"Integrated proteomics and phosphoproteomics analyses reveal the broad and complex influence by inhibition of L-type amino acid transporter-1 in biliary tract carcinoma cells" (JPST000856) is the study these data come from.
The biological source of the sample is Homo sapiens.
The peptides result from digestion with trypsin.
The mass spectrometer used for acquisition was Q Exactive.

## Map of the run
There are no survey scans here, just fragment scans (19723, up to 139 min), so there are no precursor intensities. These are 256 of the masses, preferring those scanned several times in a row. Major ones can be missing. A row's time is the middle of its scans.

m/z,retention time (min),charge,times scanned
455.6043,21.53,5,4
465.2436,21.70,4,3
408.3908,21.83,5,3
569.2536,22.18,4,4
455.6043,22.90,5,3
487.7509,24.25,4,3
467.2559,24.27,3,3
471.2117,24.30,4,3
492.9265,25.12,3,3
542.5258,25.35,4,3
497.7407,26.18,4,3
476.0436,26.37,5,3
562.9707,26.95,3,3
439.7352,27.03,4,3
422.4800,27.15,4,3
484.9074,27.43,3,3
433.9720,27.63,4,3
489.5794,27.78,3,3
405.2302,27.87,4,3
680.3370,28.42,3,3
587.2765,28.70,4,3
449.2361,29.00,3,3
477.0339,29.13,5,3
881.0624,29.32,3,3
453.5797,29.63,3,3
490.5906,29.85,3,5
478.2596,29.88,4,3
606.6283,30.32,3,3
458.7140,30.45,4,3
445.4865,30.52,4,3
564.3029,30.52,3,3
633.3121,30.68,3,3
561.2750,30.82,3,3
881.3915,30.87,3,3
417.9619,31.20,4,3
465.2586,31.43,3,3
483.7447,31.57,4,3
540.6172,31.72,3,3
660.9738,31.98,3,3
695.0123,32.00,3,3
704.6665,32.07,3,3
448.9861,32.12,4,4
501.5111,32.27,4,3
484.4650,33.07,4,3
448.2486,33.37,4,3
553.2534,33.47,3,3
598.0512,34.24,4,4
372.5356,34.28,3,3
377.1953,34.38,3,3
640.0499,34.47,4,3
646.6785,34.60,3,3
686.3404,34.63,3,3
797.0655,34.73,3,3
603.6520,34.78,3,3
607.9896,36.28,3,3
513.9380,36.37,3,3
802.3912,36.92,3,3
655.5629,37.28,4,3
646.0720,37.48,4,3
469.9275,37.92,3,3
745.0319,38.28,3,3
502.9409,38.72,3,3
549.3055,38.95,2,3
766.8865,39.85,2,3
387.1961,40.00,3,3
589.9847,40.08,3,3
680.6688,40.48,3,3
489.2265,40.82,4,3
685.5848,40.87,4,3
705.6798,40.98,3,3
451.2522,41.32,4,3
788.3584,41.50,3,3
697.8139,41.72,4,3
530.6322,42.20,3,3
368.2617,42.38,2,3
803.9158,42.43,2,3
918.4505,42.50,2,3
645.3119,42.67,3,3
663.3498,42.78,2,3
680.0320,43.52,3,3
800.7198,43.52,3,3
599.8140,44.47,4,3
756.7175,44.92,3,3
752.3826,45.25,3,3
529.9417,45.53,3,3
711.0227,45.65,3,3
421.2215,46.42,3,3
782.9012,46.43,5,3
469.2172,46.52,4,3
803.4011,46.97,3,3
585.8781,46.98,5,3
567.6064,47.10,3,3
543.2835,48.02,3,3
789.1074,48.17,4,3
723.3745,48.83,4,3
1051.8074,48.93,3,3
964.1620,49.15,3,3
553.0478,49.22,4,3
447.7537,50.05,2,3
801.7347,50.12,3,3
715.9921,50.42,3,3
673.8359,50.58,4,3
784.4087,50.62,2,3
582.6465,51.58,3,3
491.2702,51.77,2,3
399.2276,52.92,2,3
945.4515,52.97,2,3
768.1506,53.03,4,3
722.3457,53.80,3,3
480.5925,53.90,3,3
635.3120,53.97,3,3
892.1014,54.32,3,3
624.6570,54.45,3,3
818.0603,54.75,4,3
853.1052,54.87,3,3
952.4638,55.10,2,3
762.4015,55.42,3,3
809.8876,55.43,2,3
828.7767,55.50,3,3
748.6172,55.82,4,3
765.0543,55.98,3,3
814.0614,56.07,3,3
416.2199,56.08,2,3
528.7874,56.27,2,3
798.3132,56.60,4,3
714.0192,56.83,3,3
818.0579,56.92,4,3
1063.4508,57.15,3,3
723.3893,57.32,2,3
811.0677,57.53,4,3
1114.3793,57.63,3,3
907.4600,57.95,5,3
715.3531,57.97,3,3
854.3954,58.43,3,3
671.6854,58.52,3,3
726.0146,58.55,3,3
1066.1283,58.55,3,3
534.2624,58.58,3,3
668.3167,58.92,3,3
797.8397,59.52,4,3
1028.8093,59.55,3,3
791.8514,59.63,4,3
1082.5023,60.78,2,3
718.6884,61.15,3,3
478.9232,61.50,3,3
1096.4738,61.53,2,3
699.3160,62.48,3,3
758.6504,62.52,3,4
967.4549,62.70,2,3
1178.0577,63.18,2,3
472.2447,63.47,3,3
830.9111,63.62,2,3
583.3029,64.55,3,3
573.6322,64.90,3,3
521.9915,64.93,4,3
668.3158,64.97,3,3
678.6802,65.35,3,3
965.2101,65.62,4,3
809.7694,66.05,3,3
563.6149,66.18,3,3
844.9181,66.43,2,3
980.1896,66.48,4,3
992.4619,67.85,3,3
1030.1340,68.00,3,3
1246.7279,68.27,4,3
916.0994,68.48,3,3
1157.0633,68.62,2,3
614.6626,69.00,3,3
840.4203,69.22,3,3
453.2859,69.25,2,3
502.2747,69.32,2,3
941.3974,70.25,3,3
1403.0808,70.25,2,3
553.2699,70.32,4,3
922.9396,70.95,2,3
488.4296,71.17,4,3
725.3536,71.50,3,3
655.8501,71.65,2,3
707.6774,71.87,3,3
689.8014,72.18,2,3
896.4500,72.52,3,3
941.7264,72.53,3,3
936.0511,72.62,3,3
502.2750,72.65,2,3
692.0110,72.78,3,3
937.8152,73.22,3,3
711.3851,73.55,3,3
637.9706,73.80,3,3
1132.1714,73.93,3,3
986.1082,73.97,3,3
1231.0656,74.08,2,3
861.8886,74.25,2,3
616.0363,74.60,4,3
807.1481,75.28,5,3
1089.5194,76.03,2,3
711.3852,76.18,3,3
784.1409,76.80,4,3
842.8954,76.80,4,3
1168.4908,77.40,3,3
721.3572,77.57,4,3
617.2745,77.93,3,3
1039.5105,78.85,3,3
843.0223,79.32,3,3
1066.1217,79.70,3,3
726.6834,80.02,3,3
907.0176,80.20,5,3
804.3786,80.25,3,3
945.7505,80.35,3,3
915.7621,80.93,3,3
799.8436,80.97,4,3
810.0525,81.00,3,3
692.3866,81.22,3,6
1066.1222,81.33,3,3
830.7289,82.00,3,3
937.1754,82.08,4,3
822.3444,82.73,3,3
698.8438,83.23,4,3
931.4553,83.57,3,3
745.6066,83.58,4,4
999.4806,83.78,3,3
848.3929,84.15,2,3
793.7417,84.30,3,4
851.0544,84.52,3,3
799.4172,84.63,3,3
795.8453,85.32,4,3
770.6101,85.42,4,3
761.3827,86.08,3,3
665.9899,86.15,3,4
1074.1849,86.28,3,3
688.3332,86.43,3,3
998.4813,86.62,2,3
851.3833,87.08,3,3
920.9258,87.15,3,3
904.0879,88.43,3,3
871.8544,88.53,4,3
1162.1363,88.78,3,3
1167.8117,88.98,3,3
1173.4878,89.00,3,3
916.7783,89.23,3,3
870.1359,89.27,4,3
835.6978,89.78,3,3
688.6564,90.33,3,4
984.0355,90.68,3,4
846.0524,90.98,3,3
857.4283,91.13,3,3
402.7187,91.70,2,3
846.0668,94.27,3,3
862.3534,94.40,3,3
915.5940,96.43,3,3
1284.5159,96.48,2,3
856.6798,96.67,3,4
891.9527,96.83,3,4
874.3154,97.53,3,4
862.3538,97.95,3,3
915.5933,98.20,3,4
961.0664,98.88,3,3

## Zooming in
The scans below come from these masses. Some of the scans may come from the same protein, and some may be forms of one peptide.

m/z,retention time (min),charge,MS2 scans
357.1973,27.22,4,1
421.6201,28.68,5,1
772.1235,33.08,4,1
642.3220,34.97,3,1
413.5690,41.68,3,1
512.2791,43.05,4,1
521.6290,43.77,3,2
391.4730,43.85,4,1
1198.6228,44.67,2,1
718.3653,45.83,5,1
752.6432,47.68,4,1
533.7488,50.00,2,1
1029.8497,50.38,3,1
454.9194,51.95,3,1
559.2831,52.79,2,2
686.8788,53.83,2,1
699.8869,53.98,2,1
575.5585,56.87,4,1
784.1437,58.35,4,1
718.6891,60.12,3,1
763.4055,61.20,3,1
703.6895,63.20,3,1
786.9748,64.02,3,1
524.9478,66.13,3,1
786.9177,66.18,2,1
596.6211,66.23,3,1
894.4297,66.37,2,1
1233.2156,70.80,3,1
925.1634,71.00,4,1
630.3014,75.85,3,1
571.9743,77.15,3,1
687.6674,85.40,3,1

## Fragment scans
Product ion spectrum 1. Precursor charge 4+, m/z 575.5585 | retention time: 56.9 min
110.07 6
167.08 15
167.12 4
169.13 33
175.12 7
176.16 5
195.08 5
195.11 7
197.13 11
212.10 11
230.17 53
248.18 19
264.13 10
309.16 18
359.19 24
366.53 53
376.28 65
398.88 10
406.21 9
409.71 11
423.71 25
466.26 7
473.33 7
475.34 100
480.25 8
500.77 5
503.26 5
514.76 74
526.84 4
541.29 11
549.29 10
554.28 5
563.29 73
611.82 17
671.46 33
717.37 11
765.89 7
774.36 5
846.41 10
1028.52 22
Proposed peptide: (tmt)-SREDEIS(ph)PPPPNPVVK(tmt) [99%]
From: cAMP-dependent protein kinase type I-alpha regulatory subunit (PRKAR1A, P10644)
Peak identities:
- 376.28: y1
- 475.34: y2
- 671.46: y4
- 717.37: b4
- 359.19: b4++
- 846.41: b5
- 423.71: b5++
- 480.25: b6++
- 1028.52: b7-H3PO4
- 514.76: b7-H3PO4++
- 563.29: b8-H3PO4++
- 611.82: b9-H3PO4++
- 765.89: b12-H3PO4++
- 167.12: internal PP-CO
- 169.13: internal PV-CO
- 195.11: internal PP
- 197.13: internal PV
- 212.10: internal PN
- 309.16: internal PPN
- 406.21: internal PPPN
- 503.26: internal PPPPN
- 230.17: tag ion

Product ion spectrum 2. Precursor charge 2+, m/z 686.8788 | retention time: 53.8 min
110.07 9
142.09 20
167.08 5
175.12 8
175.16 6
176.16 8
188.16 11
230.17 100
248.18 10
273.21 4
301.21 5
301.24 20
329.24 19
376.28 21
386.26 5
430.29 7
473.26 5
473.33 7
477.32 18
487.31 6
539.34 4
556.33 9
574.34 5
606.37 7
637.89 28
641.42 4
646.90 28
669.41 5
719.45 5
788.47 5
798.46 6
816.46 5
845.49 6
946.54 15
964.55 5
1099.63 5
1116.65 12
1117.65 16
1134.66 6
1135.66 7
Proposed peptide: (tmt)-VTGS(ph)LETK(tmt) [99%]
From: Non-selective voltage-gated ion channel VDAC1 (VDAC1, P21796)
Peak identities:
- 376.28: y1
- 477.32: y2
- 606.37: y3
- 719.45: y4
- 329.24: b1
- 430.29: b2
- 487.31: b3
- 788.47: y5-H3PO4
- 845.49: y6-H3PO4
- 946.54: y7-H3PO4
- 556.33: b4-H3PO4
- 669.41: b5-H3PO4
- 798.46: b6-H3PO4
- 301.24: a1
- 637.89: p-H3PO4++
- 230.17: tag ion

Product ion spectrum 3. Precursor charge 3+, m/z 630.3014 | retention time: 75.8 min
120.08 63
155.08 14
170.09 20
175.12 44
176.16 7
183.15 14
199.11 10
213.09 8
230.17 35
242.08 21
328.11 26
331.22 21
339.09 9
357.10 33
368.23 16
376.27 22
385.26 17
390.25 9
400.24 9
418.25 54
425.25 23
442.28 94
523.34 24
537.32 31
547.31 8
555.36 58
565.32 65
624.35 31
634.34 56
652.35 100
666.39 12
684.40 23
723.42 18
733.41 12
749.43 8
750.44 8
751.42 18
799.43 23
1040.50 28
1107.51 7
Proposed peptide: (tmt)-TSFSVGS(ph)DDELGPIR [99%]
From: Rho GTPase-activating protein 35 (ARHGAP35, Q9NRY4)
Peak identities:
- 175.12: y1
- 385.26: y3
- 442.28: y4
- 555.36: y5
- 684.40: y6
- 799.43: y7
- 331.22: b1
- 418.25: b2
- 565.32: b3
- 652.35: b4
- 751.42: b5
- 368.23: y3-NH3
- 425.25: y4-NH3
- 666.39: y6-H2O
- 1040.50: y10-H3PO4
- 400.24: b2-H2O
- 547.31: b3-H2O
- 634.34: b4-H2O
- 733.41: b5-H2O
- 1107.51: b9-H3PO4
- 390.25: a2
- 537.32: a3
- 624.35: a4
- 723.42: a5
- 155.08: internal GP
- 120.08: imm F
- 230.17: tag ion

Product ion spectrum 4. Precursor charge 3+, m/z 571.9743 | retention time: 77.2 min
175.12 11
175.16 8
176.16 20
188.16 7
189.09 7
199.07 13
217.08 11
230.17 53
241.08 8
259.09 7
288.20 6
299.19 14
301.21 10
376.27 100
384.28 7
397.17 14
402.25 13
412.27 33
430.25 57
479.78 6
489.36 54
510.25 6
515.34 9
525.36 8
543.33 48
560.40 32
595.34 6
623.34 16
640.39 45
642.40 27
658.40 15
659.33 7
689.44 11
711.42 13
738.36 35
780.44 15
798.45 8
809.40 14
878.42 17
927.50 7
Proposed peptide: (tmt)-S(ph)LLDASEEAIK(tmt) [99%]
From: Vinculin (VCL, P18206)
Peak identities:
- 376.27: y1
- 489.36: y2
- 560.40: y3
- 689.44: y4
- 397.17: b1
- 510.25: b2
- 623.34: b3
- 738.36: b4
- 809.40: b5
- 412.27: b2-H3PO4
- 525.36: b3-H3PO4
- 640.39: b4-H3PO4
- 711.42: b5-H3PO4
- 798.45: b6-H3PO4
- 878.42: b6-H2O
- 927.50: b7-H3PO4
- 595.34: a3
- 189.09: internal SE-CO
- 199.07: internal SE-H2O
- 217.08: internal SE
- 241.08: internal EE-H2O
- 259.09: internal EE
- 230.17: tag ion

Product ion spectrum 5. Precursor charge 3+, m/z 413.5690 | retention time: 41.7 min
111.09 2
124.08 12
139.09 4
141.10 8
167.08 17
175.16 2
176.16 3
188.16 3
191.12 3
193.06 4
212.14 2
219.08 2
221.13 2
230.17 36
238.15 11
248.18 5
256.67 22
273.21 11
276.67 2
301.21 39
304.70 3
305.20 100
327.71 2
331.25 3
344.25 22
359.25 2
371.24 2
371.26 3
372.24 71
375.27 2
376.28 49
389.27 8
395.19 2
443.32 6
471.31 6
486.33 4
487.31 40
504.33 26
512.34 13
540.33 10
Proposed peptide: (tmt)-AAVS(ph)PQK(tmt) [99%]
From: Breast cancer metastasis-suppressor 1 (BRMS1, Q9HCU9)
Peak identities:
- 376.28: y1
- 504.33: y2
- 301.21: b1
- 372.24: b2
- 471.31: b3
- 359.25: y1-NH3
- 486.33: y2-H2O
- 487.31: y2-NH3
- 540.33: b4-H3PO4
- 273.21: a1
- 344.25: a2
- 443.32: a3
- 230.17: tag ion

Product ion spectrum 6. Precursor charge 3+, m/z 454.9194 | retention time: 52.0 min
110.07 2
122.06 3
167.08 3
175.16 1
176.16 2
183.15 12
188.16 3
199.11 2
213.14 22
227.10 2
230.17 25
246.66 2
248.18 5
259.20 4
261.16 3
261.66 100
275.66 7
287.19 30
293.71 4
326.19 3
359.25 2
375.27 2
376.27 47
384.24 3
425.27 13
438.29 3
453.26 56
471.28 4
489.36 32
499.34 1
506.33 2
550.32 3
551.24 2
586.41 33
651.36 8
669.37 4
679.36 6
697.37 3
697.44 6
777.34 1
Proposed peptide: (tmt)-GPS(ph)PEPLK(tmt) [99%]
From: Centromere protein I (CENPI, Q92674)
Peak identities:
- 376.27: y1
- 489.36: y2
- 586.41: y3
- 293.71: y3++
- 287.19: b1
- 384.24: b2
- 551.24: b3
- 777.34: b5
- 359.25: y1-NH3
- 697.44: y4-H2O
- 453.26: b3-H3PO4
- 550.32: b4-H3PO4
- 679.36: b5-H3PO4
- 259.20: a1
- 199.11: internal PE-CO
- 227.10: internal PE
- 230.17: tag ion

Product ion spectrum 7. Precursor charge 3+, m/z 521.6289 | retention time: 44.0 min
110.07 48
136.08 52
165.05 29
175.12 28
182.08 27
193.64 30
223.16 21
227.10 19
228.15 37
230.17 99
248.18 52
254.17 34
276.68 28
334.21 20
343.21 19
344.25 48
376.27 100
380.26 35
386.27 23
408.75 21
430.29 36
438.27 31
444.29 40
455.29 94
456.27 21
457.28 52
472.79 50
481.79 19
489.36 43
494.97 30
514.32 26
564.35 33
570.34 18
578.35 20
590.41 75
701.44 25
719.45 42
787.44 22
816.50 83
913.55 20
Proposed peptide: (tmt)-RS(ph)PPPETIK(tmt) [99%]
From: Probable JmjC domain-containing histone demethylation protein 2C (JMJD1C, Q15652)
Peak identities:
- 376.27: y1
- 489.36: y2
- 590.41: y3
- 719.45: y4
- 816.50: y5
- 408.75: y5++
- 913.55: y6
- 457.28: y6++
- 386.27: b1
- 193.64: b1++
- 701.44: y4-H2O
- 455.29: b2-H3PO4
- 228.15: b2-H3PO4++
- 276.68: b3-H3PO4++
- 227.10: internal PE
- 230.17: tag ion

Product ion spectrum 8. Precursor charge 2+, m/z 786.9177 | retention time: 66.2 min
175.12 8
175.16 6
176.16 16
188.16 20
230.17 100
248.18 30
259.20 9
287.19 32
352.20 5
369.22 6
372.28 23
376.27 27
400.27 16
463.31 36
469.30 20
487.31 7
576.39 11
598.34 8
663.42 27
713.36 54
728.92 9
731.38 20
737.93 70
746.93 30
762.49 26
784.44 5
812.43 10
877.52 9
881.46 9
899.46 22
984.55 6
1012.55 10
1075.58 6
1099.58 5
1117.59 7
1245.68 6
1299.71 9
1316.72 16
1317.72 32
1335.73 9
Proposed peptide: (tmt)-GLS(ph)EDVSISK(tmt) [99%]
From: 116 kDa U5 small nuclear ribonucleoprotein component (EFTUD2, Q15029)
Peak identities:
- 376.27: y1
- 463.31: y2
- 576.39: y3
- 663.42: y4
- 762.49: y5
- 877.52: y6
- 287.19: b1
- 400.27: b2
- 1075.58: y8-H3PO4
- 469.30: b3-H3PO4
- 598.34: b4-H3PO4
- 713.36: b5-H3PO4
- 812.43: b6-H3PO4
- 899.46: b7-H3PO4
- 1012.55: b8-H3PO4
- 1099.58: b9-H3PO4
- 259.20: a1
- 372.28: a2
- 737.93: p-H3PO4++
- 230.17: tag ion

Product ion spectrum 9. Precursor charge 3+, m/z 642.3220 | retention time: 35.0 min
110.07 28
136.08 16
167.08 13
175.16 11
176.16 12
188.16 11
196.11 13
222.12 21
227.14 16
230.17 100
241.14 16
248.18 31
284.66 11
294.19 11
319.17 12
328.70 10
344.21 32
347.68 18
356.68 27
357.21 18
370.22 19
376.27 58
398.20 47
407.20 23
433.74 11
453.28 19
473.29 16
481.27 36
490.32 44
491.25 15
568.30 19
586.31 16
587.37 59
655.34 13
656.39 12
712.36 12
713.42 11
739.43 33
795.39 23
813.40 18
Proposed peptide: (tmt)-NHSSGTVSATS(ph)PNK(tmt) [90%]; else (tmt)-NHSSGTVS(ph)ATSPNK(tmt) [10%]
The doubt is over which residue is modified.
From: HMG box-containing protein 1 (HBP1, O60381)
Peak identities for the leading candidate:
- 376.27: y1
- 490.32: y2
- 587.37: y3
- 294.19: y3++
- 344.21: b1
- 481.27: b2
- 241.14: b2++
- 568.30: b3
- 284.66: b3++
- 655.34: b4
- 712.36: b5
- 356.68: b5++
- 813.40: b6
- 407.20: b6++
- 473.29: y2-NH3
- 656.39: y4-H3PO4
- 328.70: y4-H3PO4++
- 319.17: b4-H2O++
- 347.68: b5-H2O++
- 795.39: b6-H2O
- 398.20: b6-H2O++
- 491.25: b8-H2O++
- 453.28: a2
- 110.07: imm H
- 230.17: tag ion

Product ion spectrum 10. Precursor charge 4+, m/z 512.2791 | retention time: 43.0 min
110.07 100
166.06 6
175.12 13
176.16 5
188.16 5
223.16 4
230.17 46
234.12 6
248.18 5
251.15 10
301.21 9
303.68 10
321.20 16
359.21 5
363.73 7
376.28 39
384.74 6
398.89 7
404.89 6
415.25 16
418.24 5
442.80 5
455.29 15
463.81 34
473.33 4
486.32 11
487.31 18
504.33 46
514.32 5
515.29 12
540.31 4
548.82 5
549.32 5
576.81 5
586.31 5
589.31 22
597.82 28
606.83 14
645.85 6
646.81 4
Proposed peptide: (tmt)-ERPRS(ph)LEDLHQK(tmt) [99%]
From: Unconventional myosin-IXa (MYO9A, B2RTY4)
Peak identities:
- 376.28: y1
- 504.33: y2
- 321.20: y3++
- 359.21: b1
- 384.74: b4++
- 646.81: b8++
- 486.32: y2-H2O
- 487.31: y2-NH3
- 540.31: b7-H3PO4++
- 597.82: b8-H3PO4++
- 223.16: internal LH-CO
- 251.15: internal LH
- 110.07: imm H
- 230.17: tag ion

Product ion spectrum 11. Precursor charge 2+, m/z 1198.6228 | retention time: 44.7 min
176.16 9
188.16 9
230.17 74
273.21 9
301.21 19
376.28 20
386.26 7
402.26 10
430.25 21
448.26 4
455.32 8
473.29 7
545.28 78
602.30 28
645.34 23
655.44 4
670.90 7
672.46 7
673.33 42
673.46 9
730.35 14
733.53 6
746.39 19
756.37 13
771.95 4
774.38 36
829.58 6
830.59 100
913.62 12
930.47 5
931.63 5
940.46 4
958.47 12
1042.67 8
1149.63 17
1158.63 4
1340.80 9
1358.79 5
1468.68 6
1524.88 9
Proposed peptide: (tmt)-AEDGATPSPSNET(ph)PK(tmt)K(tmt) [50%]; else (tmt)-AEDGATPSPS(ph)NETPK(tmt)K(tmt) [45%]; else (tmt)-AEDGATPS(ph)PSNETPK(tmt)K(tmt) [5%]
The doubt is over which residue is modified.
From: Myristoylated alanine-rich C-kinase substrate (MARCKS, P29966)
Peak identities for the leading candidate:
- 376.28: y1
- 733.53: y2
- 830.59: y3
- 301.21: b1
- 430.25: b2
- 545.28: b3
- 602.30: b4
- 673.33: b5
- 774.38: b6
- 958.47: b8
- 913.62: y4-H3PO4
- 1042.67: y5-H3PO4
- 1340.80: y8-H3PO4
- 670.90: y8-H3PO4++
- 1524.88: y10-H3PO4
- 756.37: b6-H2O
- 940.46: b8-H2O
- 1468.68: b13-H3PO4
- 273.21: a1
- 402.26: a2
- 645.34: a5
- 746.39: a6
- 930.47: a8
- 1149.63: p-H3PO4++
- 455.32: internal PK(tmt)
- 230.17: tag ion

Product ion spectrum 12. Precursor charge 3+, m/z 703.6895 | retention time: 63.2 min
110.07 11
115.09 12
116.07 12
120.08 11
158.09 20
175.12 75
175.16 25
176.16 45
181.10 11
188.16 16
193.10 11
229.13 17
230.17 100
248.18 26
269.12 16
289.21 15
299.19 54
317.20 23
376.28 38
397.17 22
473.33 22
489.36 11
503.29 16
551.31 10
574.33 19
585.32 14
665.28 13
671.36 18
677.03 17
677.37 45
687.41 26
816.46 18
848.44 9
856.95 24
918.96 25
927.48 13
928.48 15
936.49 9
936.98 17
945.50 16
Proposed peptide: (tmt)-S(ph)PGNLTEREELAGSLAR [98%]
From: Sharpin (SHARPIN, Q9H0F6)
Peak identities:
- 175.12: y1
- 503.29: y5
- 574.33: y6
- 687.41: y7
- 816.46: y8
- 945.50: y9
- 551.31: y10++
- 856.95: y16++
- 397.17: b1
- 665.28: b4
- 158.09: y1-NH3
- 229.13: y2-NH3
- 927.48: y9-H2O
- 848.44: y16-NH3++
- 269.12: internal PGN
- 230.17: tag ion
- 928.48: y9-H2O 13C

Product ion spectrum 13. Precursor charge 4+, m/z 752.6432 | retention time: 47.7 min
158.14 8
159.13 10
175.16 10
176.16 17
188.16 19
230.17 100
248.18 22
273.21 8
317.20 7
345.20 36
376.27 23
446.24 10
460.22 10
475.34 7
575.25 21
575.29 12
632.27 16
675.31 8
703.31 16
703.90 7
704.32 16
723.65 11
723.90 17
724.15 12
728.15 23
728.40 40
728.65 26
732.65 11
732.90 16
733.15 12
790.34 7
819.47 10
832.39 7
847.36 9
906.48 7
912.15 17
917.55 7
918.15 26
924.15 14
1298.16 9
Proposed peptide: (tmt)-SEEEQSS(ph)SSVK(tmt)K(tmt)DETNVK(tmt) [25%]; else (tmt)-SEEEQS(ph)SSSVK(tmt)K(tmt)DETNVK(tmt) [20%]; else (tmt)-SEEEQSSSS(ph)VK(tmt)K(tmt)DETNVK(tmt) [20%]; else (tmt)-SEEEQSSS(ph)SVK(tmt)K(tmt)DETNVK(tmt) [20%]
The doubt is over which residue is modified.
From: Heterogeneous nuclear ribonucleoproteins C1/C2 (HNRNPC, P07910)
Peak identities for the leading candidate:
- 376.27: y1
- 475.34: y2
- 819.47: y5
- 317.20: b1
- 446.24: b2
- 575.29: b3
- 704.32: b4
- 832.39: b5
- 728.15: p-H3PO4++++
- 230.17: tag ion
- 728.40: p-H3PO4++++ 13C
- 728.65: p-H3PO4++++ 13C2

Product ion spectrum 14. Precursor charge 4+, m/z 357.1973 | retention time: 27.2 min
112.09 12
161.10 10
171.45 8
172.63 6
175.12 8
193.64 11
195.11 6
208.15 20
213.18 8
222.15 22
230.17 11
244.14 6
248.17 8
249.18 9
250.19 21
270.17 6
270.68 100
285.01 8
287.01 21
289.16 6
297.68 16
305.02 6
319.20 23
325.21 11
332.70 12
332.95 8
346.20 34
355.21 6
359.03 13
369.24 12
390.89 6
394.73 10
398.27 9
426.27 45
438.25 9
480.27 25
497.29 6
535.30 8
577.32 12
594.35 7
Proposed peptide: (tmt)-RGPPPPPRS(ph)R [99%]
From: RNA-binding motif protein, X chromosome (RBMX, P38159)
Peak identities:
- 175.12: y1
- 193.64: b1++
- 222.15: b2++
- 270.68: b3++
- 319.20: b4++
- 244.14: y2-H3PO4
- 497.29: y4-H3PO4
- 594.35: y5-H3PO4
- 297.68: y5-H3PO4++
- 346.20: y6-H3PO4++
- 394.73: y7-H3PO4++
- 426.27: b2-NH3
- 332.70: p-H3PO4++++
- 195.11: internal PP
- 112.09: imm R-NH3
- 230.17: tag ion
- 332.95: p-H3PO4++++ 13C

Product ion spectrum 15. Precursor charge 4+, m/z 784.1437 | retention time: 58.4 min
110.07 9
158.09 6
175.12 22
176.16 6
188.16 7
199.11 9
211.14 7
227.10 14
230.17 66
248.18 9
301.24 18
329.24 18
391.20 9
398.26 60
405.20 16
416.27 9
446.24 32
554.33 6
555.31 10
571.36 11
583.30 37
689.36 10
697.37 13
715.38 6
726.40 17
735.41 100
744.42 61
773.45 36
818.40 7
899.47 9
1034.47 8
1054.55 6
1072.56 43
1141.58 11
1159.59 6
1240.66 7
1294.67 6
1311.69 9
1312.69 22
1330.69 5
Proposed peptide: (tmt)-TDHPEIGEGK(tmt)PTPALSEEAS(ph)SSSIR [25%]; else (tmt)-TDHPEIGEGK(tmt)PTPALSEEASS(ph)SSIR [20%]; else (tmt)-TDHPEIGEGK(tmt)PTPALSEEASSS(ph)SIR [20%]; else (tmt)-TDHPEIGEGK(tmt)PTPALSEEASSSS(ph)IR [20%]
The doubt is over which residue is modified.
From: MICOS complex subunit MIC60 (IMMT, Q16891)
Peak identities for the leading candidate:
- 175.12: y1
- 446.24: b2
- 583.30: b3
- 405.20: b5++
- 158.09: y1-NH3
- 689.36: y7-H3PO4
- 818.40: y8-H3PO4
- 1034.47: y10-H3PO4
- 555.31: a3
- 110.07: imm H
- 230.17: tag ion

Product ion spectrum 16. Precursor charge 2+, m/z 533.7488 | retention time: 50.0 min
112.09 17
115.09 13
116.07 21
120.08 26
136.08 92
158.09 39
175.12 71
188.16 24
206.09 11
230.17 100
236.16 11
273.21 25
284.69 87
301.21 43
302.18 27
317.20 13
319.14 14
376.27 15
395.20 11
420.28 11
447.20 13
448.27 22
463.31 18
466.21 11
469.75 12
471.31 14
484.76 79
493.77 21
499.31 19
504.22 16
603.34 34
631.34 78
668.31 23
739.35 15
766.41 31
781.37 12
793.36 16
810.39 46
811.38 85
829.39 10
Proposed peptide: (tmt)-AFGS(ph)GYR [95%]
From: Eukaryotic translation initiation factor 4B (EIF4B, P23588)
Peak identities:
- 175.12: y1
- 395.20: y3
- 301.21: b1
- 448.27: b2
- 158.09: y1-NH3
- 668.31: y6-H3PO4
- 631.34: b5-H3PO4
- 273.21: a1
- 420.28: a2
- 484.76: p-H3PO4++
- 112.09: imm R-NH3
- 120.08: imm F
- 136.08: imm Y
- 230.17: tag ion

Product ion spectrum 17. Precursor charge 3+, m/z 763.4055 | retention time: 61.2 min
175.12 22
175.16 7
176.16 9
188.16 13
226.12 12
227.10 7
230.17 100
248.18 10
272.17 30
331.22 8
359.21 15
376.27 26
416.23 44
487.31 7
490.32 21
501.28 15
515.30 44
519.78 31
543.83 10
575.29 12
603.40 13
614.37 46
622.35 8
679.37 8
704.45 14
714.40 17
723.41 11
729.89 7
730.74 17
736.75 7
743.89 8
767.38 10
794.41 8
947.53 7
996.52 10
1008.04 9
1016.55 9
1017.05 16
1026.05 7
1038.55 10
Proposed peptide: (tmt)-ESEK(tmt)S(ph)LENETLNK(tmt) [95%]
From: Eukaryotic translation initiation factor 4B (EIF4B, P23588)
Peak identities:
- 376.27: y1
- 490.32: y2
- 603.40: y3
- 704.45: y4
- 947.53: y6
- 359.21: b1
- 575.29: b3
- 501.28: b5-H3PO4++
- 622.35: b7-H3PO4++
- 679.37: b8-H3PO4++
- 743.89: b9-H3PO4++
- 794.41: b10-H3PO4++
- 331.22: a1
- 730.74: p-H3PO4+++
- 230.17: tag ion

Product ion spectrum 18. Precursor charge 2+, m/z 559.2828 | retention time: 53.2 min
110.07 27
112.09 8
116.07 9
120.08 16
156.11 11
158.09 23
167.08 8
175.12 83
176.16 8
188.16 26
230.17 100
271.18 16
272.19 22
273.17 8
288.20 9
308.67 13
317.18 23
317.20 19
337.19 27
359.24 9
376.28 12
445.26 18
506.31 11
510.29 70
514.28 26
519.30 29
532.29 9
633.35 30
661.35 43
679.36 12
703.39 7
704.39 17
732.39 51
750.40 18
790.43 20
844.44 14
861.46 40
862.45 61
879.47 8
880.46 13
Proposed peptide: (tmt)-SQS(ph)FALR [99%]
From: Caskin-2 (CASKIN2, Q8WXE0)
Peak identities:
- 175.12: y1
- 288.20: y2
- 359.24: y3
- 506.31: y4
- 317.20: b1
- 445.26: b2
- 158.09: y1-NH3
- 271.18: y2-NH3
- 703.39: y6-H3PO4
- 514.28: b3-H3PO4
- 661.35: b4-H3PO4
- 732.39: b5-H3PO4
- 510.29: p-H3PO4++
- 112.09: imm R-NH3
- 120.08: imm F
- 230.17: tag ion

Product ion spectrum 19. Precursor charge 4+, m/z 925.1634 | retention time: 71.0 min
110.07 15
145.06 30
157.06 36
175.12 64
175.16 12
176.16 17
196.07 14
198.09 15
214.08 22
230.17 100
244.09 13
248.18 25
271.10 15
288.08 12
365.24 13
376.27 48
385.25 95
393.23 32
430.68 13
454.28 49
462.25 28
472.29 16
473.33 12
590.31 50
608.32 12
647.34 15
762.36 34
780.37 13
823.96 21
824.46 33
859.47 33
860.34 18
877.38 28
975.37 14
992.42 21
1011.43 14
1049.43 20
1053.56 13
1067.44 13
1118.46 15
Proposed peptide: (tmt)-YS(ph)QGDDDGSSSSGGSSVAGSQSTLFK(tmt)DS(ph)PLR [50%]; else (tmt)-YS(ph)QGDDDGSSSSGGSSVAGS(ph)QSTLFK(tmt)DSPLR [15%]; else (tmt)-YS(ph)QGDDDGSSSSGGSSVAGSQS(ph)TLFK(tmt)DSPLR [15%]; else (tmt)-YS(ph)QGDDDGSSSSGGSSVAGSQST(ph)LFK(tmt)DSPLR [10%]
The doubt is over which residue is modified.
From: SUN domain-containing protein 2 (SUN2, Q9UH99)
Peak identities for the leading candidate:
- 175.12: y1
- 385.25: y3
- 393.23: b1
- 860.34: b5
- 975.37: b6
- 454.28: y4-H3PO4
- 823.96: y13-H3PO4++
- 859.47: y14-H3PO4++
- 462.25: b2-H3PO4
- 590.31: b3-H3PO4
- 647.34: b4-H3PO4
- 762.36: b5-H3PO4
- 877.38: b6-H3PO4
- 992.42: b7-H3PO4
- 1049.43: b8-H3PO4
- 365.24: a1
- 145.06: internal GS
- 288.08: internal GDD
- 230.17: tag ion
- 824.46: y13-H3PO4++ 13C

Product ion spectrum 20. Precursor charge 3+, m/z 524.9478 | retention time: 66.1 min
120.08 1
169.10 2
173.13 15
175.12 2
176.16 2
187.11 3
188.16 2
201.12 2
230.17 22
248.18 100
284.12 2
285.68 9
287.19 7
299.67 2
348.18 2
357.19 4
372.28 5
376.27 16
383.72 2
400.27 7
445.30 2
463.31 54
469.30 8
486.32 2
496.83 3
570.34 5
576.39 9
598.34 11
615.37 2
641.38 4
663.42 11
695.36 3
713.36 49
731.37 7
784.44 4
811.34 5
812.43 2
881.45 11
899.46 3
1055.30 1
Same neutral mass as scan 8, in a different charge state and at about the same time. The peaks in common include that scan's b1, b2, y1, y2, y3 and y4.
Proposed peptide: (tmt)-GLS(ph)EDVSISK(tmt) [99%]
From: 116 kDa U5 small nuclear ribonucleoprotein component (EFTUD2, Q15029)
Peak identities:
- 376.27: y1
- 463.31: y2
- 576.39: y3
- 663.42: y4
- 287.19: b1
- 400.27: b2
- 811.34: b5
- 445.30: y2-H2O
- 469.30: b3-H3PO4
- 598.34: b4-H3PO4
- 713.36: b5-H3PO4
- 812.43: b6-H3PO4
- 899.46: b7-H3PO4
- 372.28: a2
- 169.10: internal VS-H2O
- 173.13: internal SI-CO
- 187.11: internal VS
- 201.12: internal SI
- 230.17: tag ion

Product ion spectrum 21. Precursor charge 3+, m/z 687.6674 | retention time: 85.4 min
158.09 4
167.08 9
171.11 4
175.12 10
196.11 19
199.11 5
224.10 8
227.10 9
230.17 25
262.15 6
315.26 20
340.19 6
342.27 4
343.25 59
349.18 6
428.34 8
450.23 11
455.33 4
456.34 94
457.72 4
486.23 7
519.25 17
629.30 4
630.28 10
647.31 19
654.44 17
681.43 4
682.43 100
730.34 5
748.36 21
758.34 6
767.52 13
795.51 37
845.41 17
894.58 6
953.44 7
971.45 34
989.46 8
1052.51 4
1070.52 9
Proposed peptide: (tmt)-IIPELVGS(ph)PTQS(ph)TSSR [95%]
From: Bromodomain and WD repeat-containing protein 1 (BRWD1, Q9NSI6)
Peak identities:
- 175.12: y1
- 262.15: y2
- 349.18: y3
- 450.23: y4
- 343.25: b1
- 456.34: b2
- 682.43: b4
- 795.51: b5
- 894.58: b6
- 158.09: y1-NH3
- 519.25: y5-H3PO4
- 647.31: y6-H3PO4
- 748.36: y7-H3PO4
- 845.41: y8-H3PO4
- 315.26: a1
- 428.34: a2
- 654.44: a4
- 767.52: a5
- 171.11: internal PT-CO
- 199.11: internal PT
- 227.10: internal PE
- 340.19: internal IPE
- 230.17: tag ion

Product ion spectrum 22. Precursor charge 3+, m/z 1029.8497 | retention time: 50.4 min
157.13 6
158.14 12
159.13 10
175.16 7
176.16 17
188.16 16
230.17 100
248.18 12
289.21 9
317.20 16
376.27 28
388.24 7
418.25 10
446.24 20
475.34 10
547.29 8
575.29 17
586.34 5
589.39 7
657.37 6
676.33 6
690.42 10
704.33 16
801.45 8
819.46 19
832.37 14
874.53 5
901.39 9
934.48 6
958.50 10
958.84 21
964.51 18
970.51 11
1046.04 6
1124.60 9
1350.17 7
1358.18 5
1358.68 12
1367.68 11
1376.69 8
Proposed peptide: (tmt)-SEEEQS(ph)SSS(ph)VK(tmt)K(tmt)DETNVK(tmt) [15%]; else (tmt)-SEEEQS(ph)S(ph)SSVK(tmt)K(tmt)DETNVK(tmt) [15%]; else (tmt)-SEEEQS(ph)SS(ph)SVK(tmt)K(tmt)DETNVK(tmt) [15%]; else (tmt)-SEEEQSS(ph)S(ph)SVK(tmt)K(tmt)DETNVK(tmt) [15%]
The doubt is over which residue is modified.
From: Heterogeneous nuclear ribonucleoproteins C1/C2 (HNRNPC, P07910), if the peptide is right
Peak identities for the leading candidate:
- 376.27: y1
- 475.34: y2
- 589.39: y3
- 317.20: b1
- 446.24: b2
- 575.29: b3
- 704.33: b4
- 289.21: a1
- 418.25: a2
- 547.29: a3
- 676.33: a4
- 230.17: tag ion

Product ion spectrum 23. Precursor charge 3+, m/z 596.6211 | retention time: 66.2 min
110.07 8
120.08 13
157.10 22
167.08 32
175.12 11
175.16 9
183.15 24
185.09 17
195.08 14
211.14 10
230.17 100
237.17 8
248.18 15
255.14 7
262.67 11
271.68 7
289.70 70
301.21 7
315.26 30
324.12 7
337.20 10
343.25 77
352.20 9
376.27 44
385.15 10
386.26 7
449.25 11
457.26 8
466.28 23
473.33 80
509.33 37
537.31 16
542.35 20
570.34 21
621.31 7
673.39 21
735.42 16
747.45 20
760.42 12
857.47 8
Proposed peptide: (tmt)-LPS(ph)PEPSMS(ph)PK(tmt) [99%]
From: Centriolar coiled-coil protein of 110 kDa (CCP110, O43303)
Peak identities:
- 376.27: y1
- 473.33: y2
- 237.17: y2++
- 343.25: b1
- 542.35: y3-H3PO4
- 271.68: y3-H3PO4++
- 673.39: y4-H3PO4
- 337.20: y4-H3PO4++
- 760.42: y5-H3PO4
- 857.47: y6-H3PO4
- 509.33: b3-H3PO4
- 735.42: b5-H3PO4
- 315.26: a1
- 157.10: internal PS-CO
- 167.08: internal PS-H2O
- 185.09: internal PS
- 230.17: tag ion

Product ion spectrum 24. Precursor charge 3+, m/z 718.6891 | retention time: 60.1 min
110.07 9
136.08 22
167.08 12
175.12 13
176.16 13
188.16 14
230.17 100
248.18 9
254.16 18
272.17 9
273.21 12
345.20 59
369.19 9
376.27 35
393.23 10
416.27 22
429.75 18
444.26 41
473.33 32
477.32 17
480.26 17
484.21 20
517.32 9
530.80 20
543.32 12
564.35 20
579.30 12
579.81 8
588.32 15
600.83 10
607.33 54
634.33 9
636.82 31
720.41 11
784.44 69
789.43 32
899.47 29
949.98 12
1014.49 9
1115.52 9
Proposed peptide: (tmt)-DVYLS(ph)PRDDGYSTK(tmt) [99%]
From: RNA-binding motif protein, X chromosome (RBMX, P38159) (or a close relative)
Peak identities:
- 376.27: y1
- 477.32: y2
- 564.35: y3
- 784.44: y5
- 899.47: y6
- 1014.49: y7
- 634.33: y9++
- 345.20: b1
- 444.26: b2
- 607.33: b3
- 720.41: b4
- 789.43: b5-H3PO4
- 636.82: b9-H3PO4++
- 416.27: a2
- 254.16: internal PR
- 369.19: internal PRD
- 484.21: internal PRDD
- 136.08: imm Y
- 230.17: tag ion

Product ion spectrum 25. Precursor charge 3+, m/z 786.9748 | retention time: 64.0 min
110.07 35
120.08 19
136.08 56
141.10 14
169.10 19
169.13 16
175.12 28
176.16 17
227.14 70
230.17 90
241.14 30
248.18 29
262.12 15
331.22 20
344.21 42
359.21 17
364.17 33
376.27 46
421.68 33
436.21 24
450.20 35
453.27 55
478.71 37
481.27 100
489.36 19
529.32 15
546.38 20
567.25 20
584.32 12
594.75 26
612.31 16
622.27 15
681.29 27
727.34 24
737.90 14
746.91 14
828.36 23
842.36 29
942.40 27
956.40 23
Proposed peptide: (tmt)-GGHMDDGGYS(ph)MNFNMSSSR [98%]
From: RNA-binding motif protein, X chromosome (RBMX, P38159) (or a close relative)
Peak identities:
- 175.12: y1
- 436.21: y4
- 567.25: y5
- 681.29: y6
- 828.36: y7
- 942.40: y8
- 344.21: b2
- 481.27: b3
- 241.14: b3++
- 612.31: b4
- 727.34: b5
- 364.17: b5++
- 842.36: b6
- 421.68: b6++
- 450.20: b7++
- 956.40: b8
- 478.71: b8++
- 594.75: b10-H3PO4++
- 453.27: a3
- 584.32: a4
- 262.12: internal NF
- 110.07: imm H
- 120.08: imm F
- 136.08: imm Y
- 230.17: tag ion

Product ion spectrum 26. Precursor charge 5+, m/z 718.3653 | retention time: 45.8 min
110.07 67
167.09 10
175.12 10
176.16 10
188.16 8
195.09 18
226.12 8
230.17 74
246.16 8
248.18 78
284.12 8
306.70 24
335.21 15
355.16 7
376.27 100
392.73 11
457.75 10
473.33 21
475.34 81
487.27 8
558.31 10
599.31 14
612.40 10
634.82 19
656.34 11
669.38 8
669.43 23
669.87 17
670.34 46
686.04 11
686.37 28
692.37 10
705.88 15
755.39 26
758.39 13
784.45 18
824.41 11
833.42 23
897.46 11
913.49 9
Proposed peptide: (tmt)-GEAAAERPGEAAVASS(ph)PSK(tmt)ANGQEN(deam)GHVK(tmt) [90%]
From: Myristoylated alanine-rich C-kinase substrate (MARCKS, P29966)
Peak identities:
- 376.27: y1
- 475.34: y2
- 612.40: y3
- 306.70: y3++
- 669.43: y4
- 335.21: y4++
- 784.45: y5
- 392.73: y5++
- 913.49: y6
- 487.27: b3
- 558.31: b4
- 758.39: b6
- 457.75: b7++
- 599.31: b10++
- 634.82: b11++
- 670.34: b12++
- 755.39: b14++
- 897.46: b7-NH3
- 833.42: b16-H3PO4++
- 167.09: internal GH-CO
- 195.09: internal GH
- 284.12: internal PGE
- 355.16: internal PGEA
- 110.07: imm H
- 230.17: tag ion

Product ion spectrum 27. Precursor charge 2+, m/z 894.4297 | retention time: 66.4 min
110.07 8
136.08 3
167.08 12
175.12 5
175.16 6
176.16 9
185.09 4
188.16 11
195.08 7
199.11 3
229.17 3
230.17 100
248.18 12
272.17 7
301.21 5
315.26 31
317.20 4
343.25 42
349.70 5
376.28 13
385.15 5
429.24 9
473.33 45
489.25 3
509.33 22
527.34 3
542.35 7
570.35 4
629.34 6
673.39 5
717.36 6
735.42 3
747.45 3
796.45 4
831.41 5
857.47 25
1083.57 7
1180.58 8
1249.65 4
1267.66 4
The same neutral mass as scan 23, at another charge and at about the same time. Recurring here: that scan's b1, y1 and y2.
Proposed peptide: (tmt)-LPS(ph)PEPSMS(ph)PK(tmt) [98%]
From: Centriolar coiled-coil protein of 110 kDa (CCP110, O43303)
Peak identities:
- 376.28: y1
- 473.33: y2
- 343.25: b1
- 542.35: y3-H3PO4
- 673.39: y4-H3PO4
- 857.47: y6-H3PO4
- 429.24: y6-H3PO4++
- 1083.57: y8-H3PO4
- 509.33: b3-H3PO4
- 735.42: b5-H3PO4
- 315.26: a1
- 167.08: internal PS-H2O
- 185.09: internal PS
- 230.17: tag ion

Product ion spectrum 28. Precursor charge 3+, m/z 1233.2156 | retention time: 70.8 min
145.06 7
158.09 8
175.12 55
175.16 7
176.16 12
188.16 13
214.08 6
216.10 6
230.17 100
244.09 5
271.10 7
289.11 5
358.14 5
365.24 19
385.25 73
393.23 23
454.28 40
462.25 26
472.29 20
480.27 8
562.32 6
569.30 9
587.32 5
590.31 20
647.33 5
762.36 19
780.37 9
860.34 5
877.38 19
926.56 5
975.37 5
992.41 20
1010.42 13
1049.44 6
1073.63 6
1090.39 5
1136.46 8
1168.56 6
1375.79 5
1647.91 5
Proposed peptide: (tmt)-YS(ph)QGDDDGSSSSGGSSVAGSQSTLFK(tmt)DS(ph)PLR [90%]
From: SUN domain-containing protein 2 (SUN2, Q9UH99)
Peak identities:
- 175.12: y1
- 385.25: y3
- 393.23: b1
- 860.34: b5
- 975.37: b6
- 1090.39: b7
- 158.09: y1-NH3
- 454.28: y4-H3PO4
- 569.30: y5-H3PO4
- 926.56: y6-H3PO4
- 1073.63: y7-H3PO4
- 462.25: b2-H3PO4
- 590.31: b3-H3PO4
- 647.33: b4-H3PO4
- 762.36: b5-H3PO4
- 877.38: b6-H3PO4
- 992.41: b7-H3PO4
- 1049.44: b8-H3PO4
- 1136.46: b9-H3PO4
- 365.24: a1
- 145.06: internal GS
- 216.10: internal SQ
- 289.11: internal SSGG
- 230.17: tag ion

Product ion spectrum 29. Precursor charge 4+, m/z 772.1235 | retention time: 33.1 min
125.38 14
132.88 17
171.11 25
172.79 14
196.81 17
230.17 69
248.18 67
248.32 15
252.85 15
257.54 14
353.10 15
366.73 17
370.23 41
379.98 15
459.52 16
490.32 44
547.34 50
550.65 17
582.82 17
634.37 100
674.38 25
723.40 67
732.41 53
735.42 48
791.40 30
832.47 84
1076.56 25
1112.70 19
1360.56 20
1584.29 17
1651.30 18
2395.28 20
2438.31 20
Proposed peptide: (tmt)-RSSNPPARS(ph)QSSDTEQQSPTSGGGK(tmt) at M+1 [65%]; else (tmt)-RSSNPPARSQSS(ph)DTEQQSPTSGGGK(tmt) at M+1 [5%]; else (tmt)-RSSNPPARSQS(ph)SDTEQQSPTSGGGK(tmt) at M+1 [5%]
The doubt is over which residue is modified.
From: Eukaryotic translation initiation factor 4B (EIF4B, P23588), if the peptide is right
Peak identities for the leading candidate:
- 490.32: y3
- 547.34: y4
- 634.37: y5
- 735.42: y6
- 832.47: y7
- 674.38: b4
- 582.82: b9-H3PO4++
- 791.40: b13-H3PO4++
- 230.17: tag ion

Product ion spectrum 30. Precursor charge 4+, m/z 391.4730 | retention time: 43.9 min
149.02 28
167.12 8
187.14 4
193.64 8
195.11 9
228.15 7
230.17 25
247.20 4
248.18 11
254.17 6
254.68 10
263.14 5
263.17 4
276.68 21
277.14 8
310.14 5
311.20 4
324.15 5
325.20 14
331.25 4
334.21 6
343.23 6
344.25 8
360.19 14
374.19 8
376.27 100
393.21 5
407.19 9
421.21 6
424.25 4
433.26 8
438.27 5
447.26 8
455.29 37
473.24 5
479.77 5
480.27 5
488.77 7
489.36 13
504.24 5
Same neutral mass as scan 7, at another charge and at about the same time. Recurring here: scan 7's b1++, y1 and y2.
Proposed peptide: (tmt)-RS(ph)PPPETIK(tmt) [99%]
From: Probable JmjC domain-containing histone demethylation protein 2C (JMJD1C, Q15652)
Peak identities:
- 376.27: y1
- 489.36: y2
- 193.64: b1++
- 277.14: b2++
- 374.19: b4++
- 455.29: b2-H3PO4
- 228.15: b2-H3PO4++
- 276.68: b3-H3PO4++
- 325.20: b4-H3PO4++
- 488.77: b7-H3PO4++
- 167.12: internal PP-CO
- 195.11: internal PP
- 324.15: internal PPE
- 421.21: internal PPPE
- 230.17: tag ion

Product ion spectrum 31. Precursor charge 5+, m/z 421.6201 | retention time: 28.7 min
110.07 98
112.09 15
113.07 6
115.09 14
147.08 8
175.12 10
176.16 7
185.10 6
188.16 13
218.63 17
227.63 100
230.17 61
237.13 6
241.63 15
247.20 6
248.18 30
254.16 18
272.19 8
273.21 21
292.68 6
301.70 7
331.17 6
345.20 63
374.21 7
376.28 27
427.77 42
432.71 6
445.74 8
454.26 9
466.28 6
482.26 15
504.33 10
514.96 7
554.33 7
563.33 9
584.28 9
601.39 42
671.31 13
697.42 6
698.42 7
Proposed peptide: (tmt)-DHSSSRPSS(ph)PRPQK(tmt) [50%]; else (tmt)-DHS(ph)SSRPSSPRPQK(tmt) [20%]; else (tmt)-DHSS(ph)SRPSSPRPQK(tmt) [15%]; else (tmt)-DHSSS(ph)RPSSPRPQK(tmt) [10%]
The doubt is over which residue is modified.
From: BTB/POZ domain-containing protein 10 (BTBD10, Q9BSF8)
Peak identities for the leading candidate:
- 376.28: y1
- 504.33: y2
- 601.39: y3
- 427.77: y5++
- 345.20: b1
- 482.26: b2
- 241.63: b2++
- 292.68: y3-NH3++
- 554.33: y8-H3PO4++
- 454.26: a2
- 254.16: internal RP
- 331.17: internal SSR
- 110.07: imm H
- 112.09: imm R-NH3
- 230.17: tag ion

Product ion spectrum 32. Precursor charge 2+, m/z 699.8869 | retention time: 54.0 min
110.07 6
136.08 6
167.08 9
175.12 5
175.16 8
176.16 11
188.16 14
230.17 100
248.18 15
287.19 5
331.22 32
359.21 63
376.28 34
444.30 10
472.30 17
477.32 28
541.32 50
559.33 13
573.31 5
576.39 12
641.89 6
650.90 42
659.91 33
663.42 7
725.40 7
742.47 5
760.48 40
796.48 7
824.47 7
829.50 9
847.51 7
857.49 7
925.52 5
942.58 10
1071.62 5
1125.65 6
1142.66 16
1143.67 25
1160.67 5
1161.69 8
Proposed peptide: (tmt)-EIS(ph)PSVTK(tmt) [98%]
From: RING1 and YY1-binding protein (RYBP, Q8N488)
Peak identities:
- 376.28: y1
- 477.32: y2
- 576.39: y3
- 663.42: y4
- 760.48: y5
- 359.21: b1
- 472.30: b2
- 742.47: y5-H2O
- 829.50: y6-H3PO4
- 942.58: y7-H3PO4
- 541.32: b3-H3PO4
- 725.40: b5-H3PO4
- 824.47: b6-H3PO4
- 925.52: b7-H3PO4
- 331.22: a1
- 444.30: a2
- 650.90: p-H3PO4++
- 230.17: tag ion

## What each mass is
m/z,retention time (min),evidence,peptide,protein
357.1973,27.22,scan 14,(tmt)-RGPPPPPRS(ph)R,RBMX
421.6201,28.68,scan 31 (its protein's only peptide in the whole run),(tmt)-DHSSSRPSS(ph)PRPQK(tmt) (site uncertain),BTBD10 (rests on one peptide)
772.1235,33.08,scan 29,(tmt)-RSSNPPARS(ph)QSSDTEQQSPTSGGGK(tmt) at M+1 (uncertain),"EIF4B, if the peptide is right"
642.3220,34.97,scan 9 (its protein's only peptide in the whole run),(tmt)-NHSSGTVSATS(ph)PNK(tmt) (site uncertain),HBP1 (rests on one peptide)
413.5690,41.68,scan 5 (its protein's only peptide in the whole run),(tmt)-AAVS(ph)PQK(tmt),BRMS1 (rests on one peptide)
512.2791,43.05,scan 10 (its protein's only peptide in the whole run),(tmt)-ERPRS(ph)LEDLHQK(tmt),MYO9A (rests on one peptide)
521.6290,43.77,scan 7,(tmt)-RS(ph)PPPETIK(tmt),JMJD1C
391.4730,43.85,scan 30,(tmt)-RS(ph)PPPETIK(tmt),JMJD1C
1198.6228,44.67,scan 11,(tmt)-AEDGATPSPSNET(ph)PK(tmt)K(tmt) (site uncertain),MARCKS
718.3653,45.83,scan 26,(tmt)-GEAAAERPGEAAVASS(ph)PSK(tmt)ANGQEN(deam)GHVK(tmt),MARCKS
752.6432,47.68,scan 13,(tmt)-SEEEQSS(ph)SSVK(tmt)K(tmt)DETNVK(tmt) (site uncertain),HNRNPC
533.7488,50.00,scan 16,(tmt)-AFGS(ph)GYR,EIF4B
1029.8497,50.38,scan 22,(tmt)-SEEEQS(ph)SSS(ph)VK(tmt)K(tmt)DETNVK(tmt) (only a guess),"HNRNPC, if the peptide is right"
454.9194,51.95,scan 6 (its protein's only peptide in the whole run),(tmt)-GPS(ph)PEPLK(tmt),CENPI (rests on one peptide)
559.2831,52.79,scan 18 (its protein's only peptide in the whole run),(tmt)-SQS(ph)FALR,CASKIN2 (rests on one peptide)
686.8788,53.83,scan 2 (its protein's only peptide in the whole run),(tmt)-VTGS(ph)LETK(tmt),VDAC1 (rests on one peptide)
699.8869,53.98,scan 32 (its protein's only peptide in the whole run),(tmt)-EIS(ph)PSVTK(tmt),RYBP (rests on one peptide)
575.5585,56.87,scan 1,(tmt)-SREDEIS(ph)PPPPNPVVK(tmt),PRKAR1A
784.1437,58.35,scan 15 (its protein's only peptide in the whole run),(tmt)-TDHPEIGEGK(tmt)PTPALSEEAS(ph)SSSIR (site uncertain),IMMT (rests on one peptide)
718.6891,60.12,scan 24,(tmt)-DVYLS(ph)PRDDGYSTK(tmt),RBMX (or a close relative)
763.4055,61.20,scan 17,(tmt)-ESEK(tmt)S(ph)LENETLNK(tmt),EIF4B
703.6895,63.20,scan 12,(tmt)-S(ph)PGNLTEREELAGSLAR,SHARPIN
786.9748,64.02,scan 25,(tmt)-GGHMDDGGYS(ph)MNFNMSSSR,RBMX (or a close relative)
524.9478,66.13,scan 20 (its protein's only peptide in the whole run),(tmt)-GLS(ph)EDVSISK(tmt),EFTUD2 (rests on one peptide)
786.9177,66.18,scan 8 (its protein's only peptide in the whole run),(tmt)-GLS(ph)EDVSISK(tmt),EFTUD2 (rests on one peptide)
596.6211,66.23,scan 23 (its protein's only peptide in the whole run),(tmt)-LPS(ph)PEPSMS(ph)PK(tmt),CCP110 (rests on one peptide)
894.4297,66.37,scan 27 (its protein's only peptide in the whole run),(tmt)-LPS(ph)PEPSMS(ph)PK(tmt),CCP110 (rests on one peptide)
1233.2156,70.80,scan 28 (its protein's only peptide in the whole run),(tmt)-YS(ph)QGDDDGSSSSGGSSVAGSQSTLFK(tmt)DS(ph)PLR,SUN2 (rests on one peptide)
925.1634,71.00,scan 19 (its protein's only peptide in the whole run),(tmt)-YS(ph)QGDDDGSSSSGGSSVAGSQSTLFK(tmt)DS(ph)PLR (site uncertain),SUN2 (rests on one peptide)
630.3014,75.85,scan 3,(tmt)-TSFSVGS(ph)DDELGPIR,ARHGAP35
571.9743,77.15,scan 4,(tmt)-S(ph)LLDASEEAIK(tmt),VCL
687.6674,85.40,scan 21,(tmt)-IIPELVGS(ph)PTQS(ph)TSSR,BRWD1

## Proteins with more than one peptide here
- Scans 11 and 26: 2 peptides of Myristoylated alanine-rich C-kinase substrate (MARCKS, P29966). These scans cover residues 12-40 and 138-153 of its 332 residues.
- Scans 14, 24 and 25: 3 peptides of RNA-binding motif protein, X chromosome (RBMX, P38159). These scans cover residues 94-103, 126-144 and 204-217 of its 391 residues. 2 of the peptides could also come from a close relative.
- Scans 16 and 17: 2 peptides of Eukaryotic translation initiation factor 4B (EIF4B, P23588). These scans cover residues 280-286 and 441-453 of its 611 residues. Scan 29 may belong here too.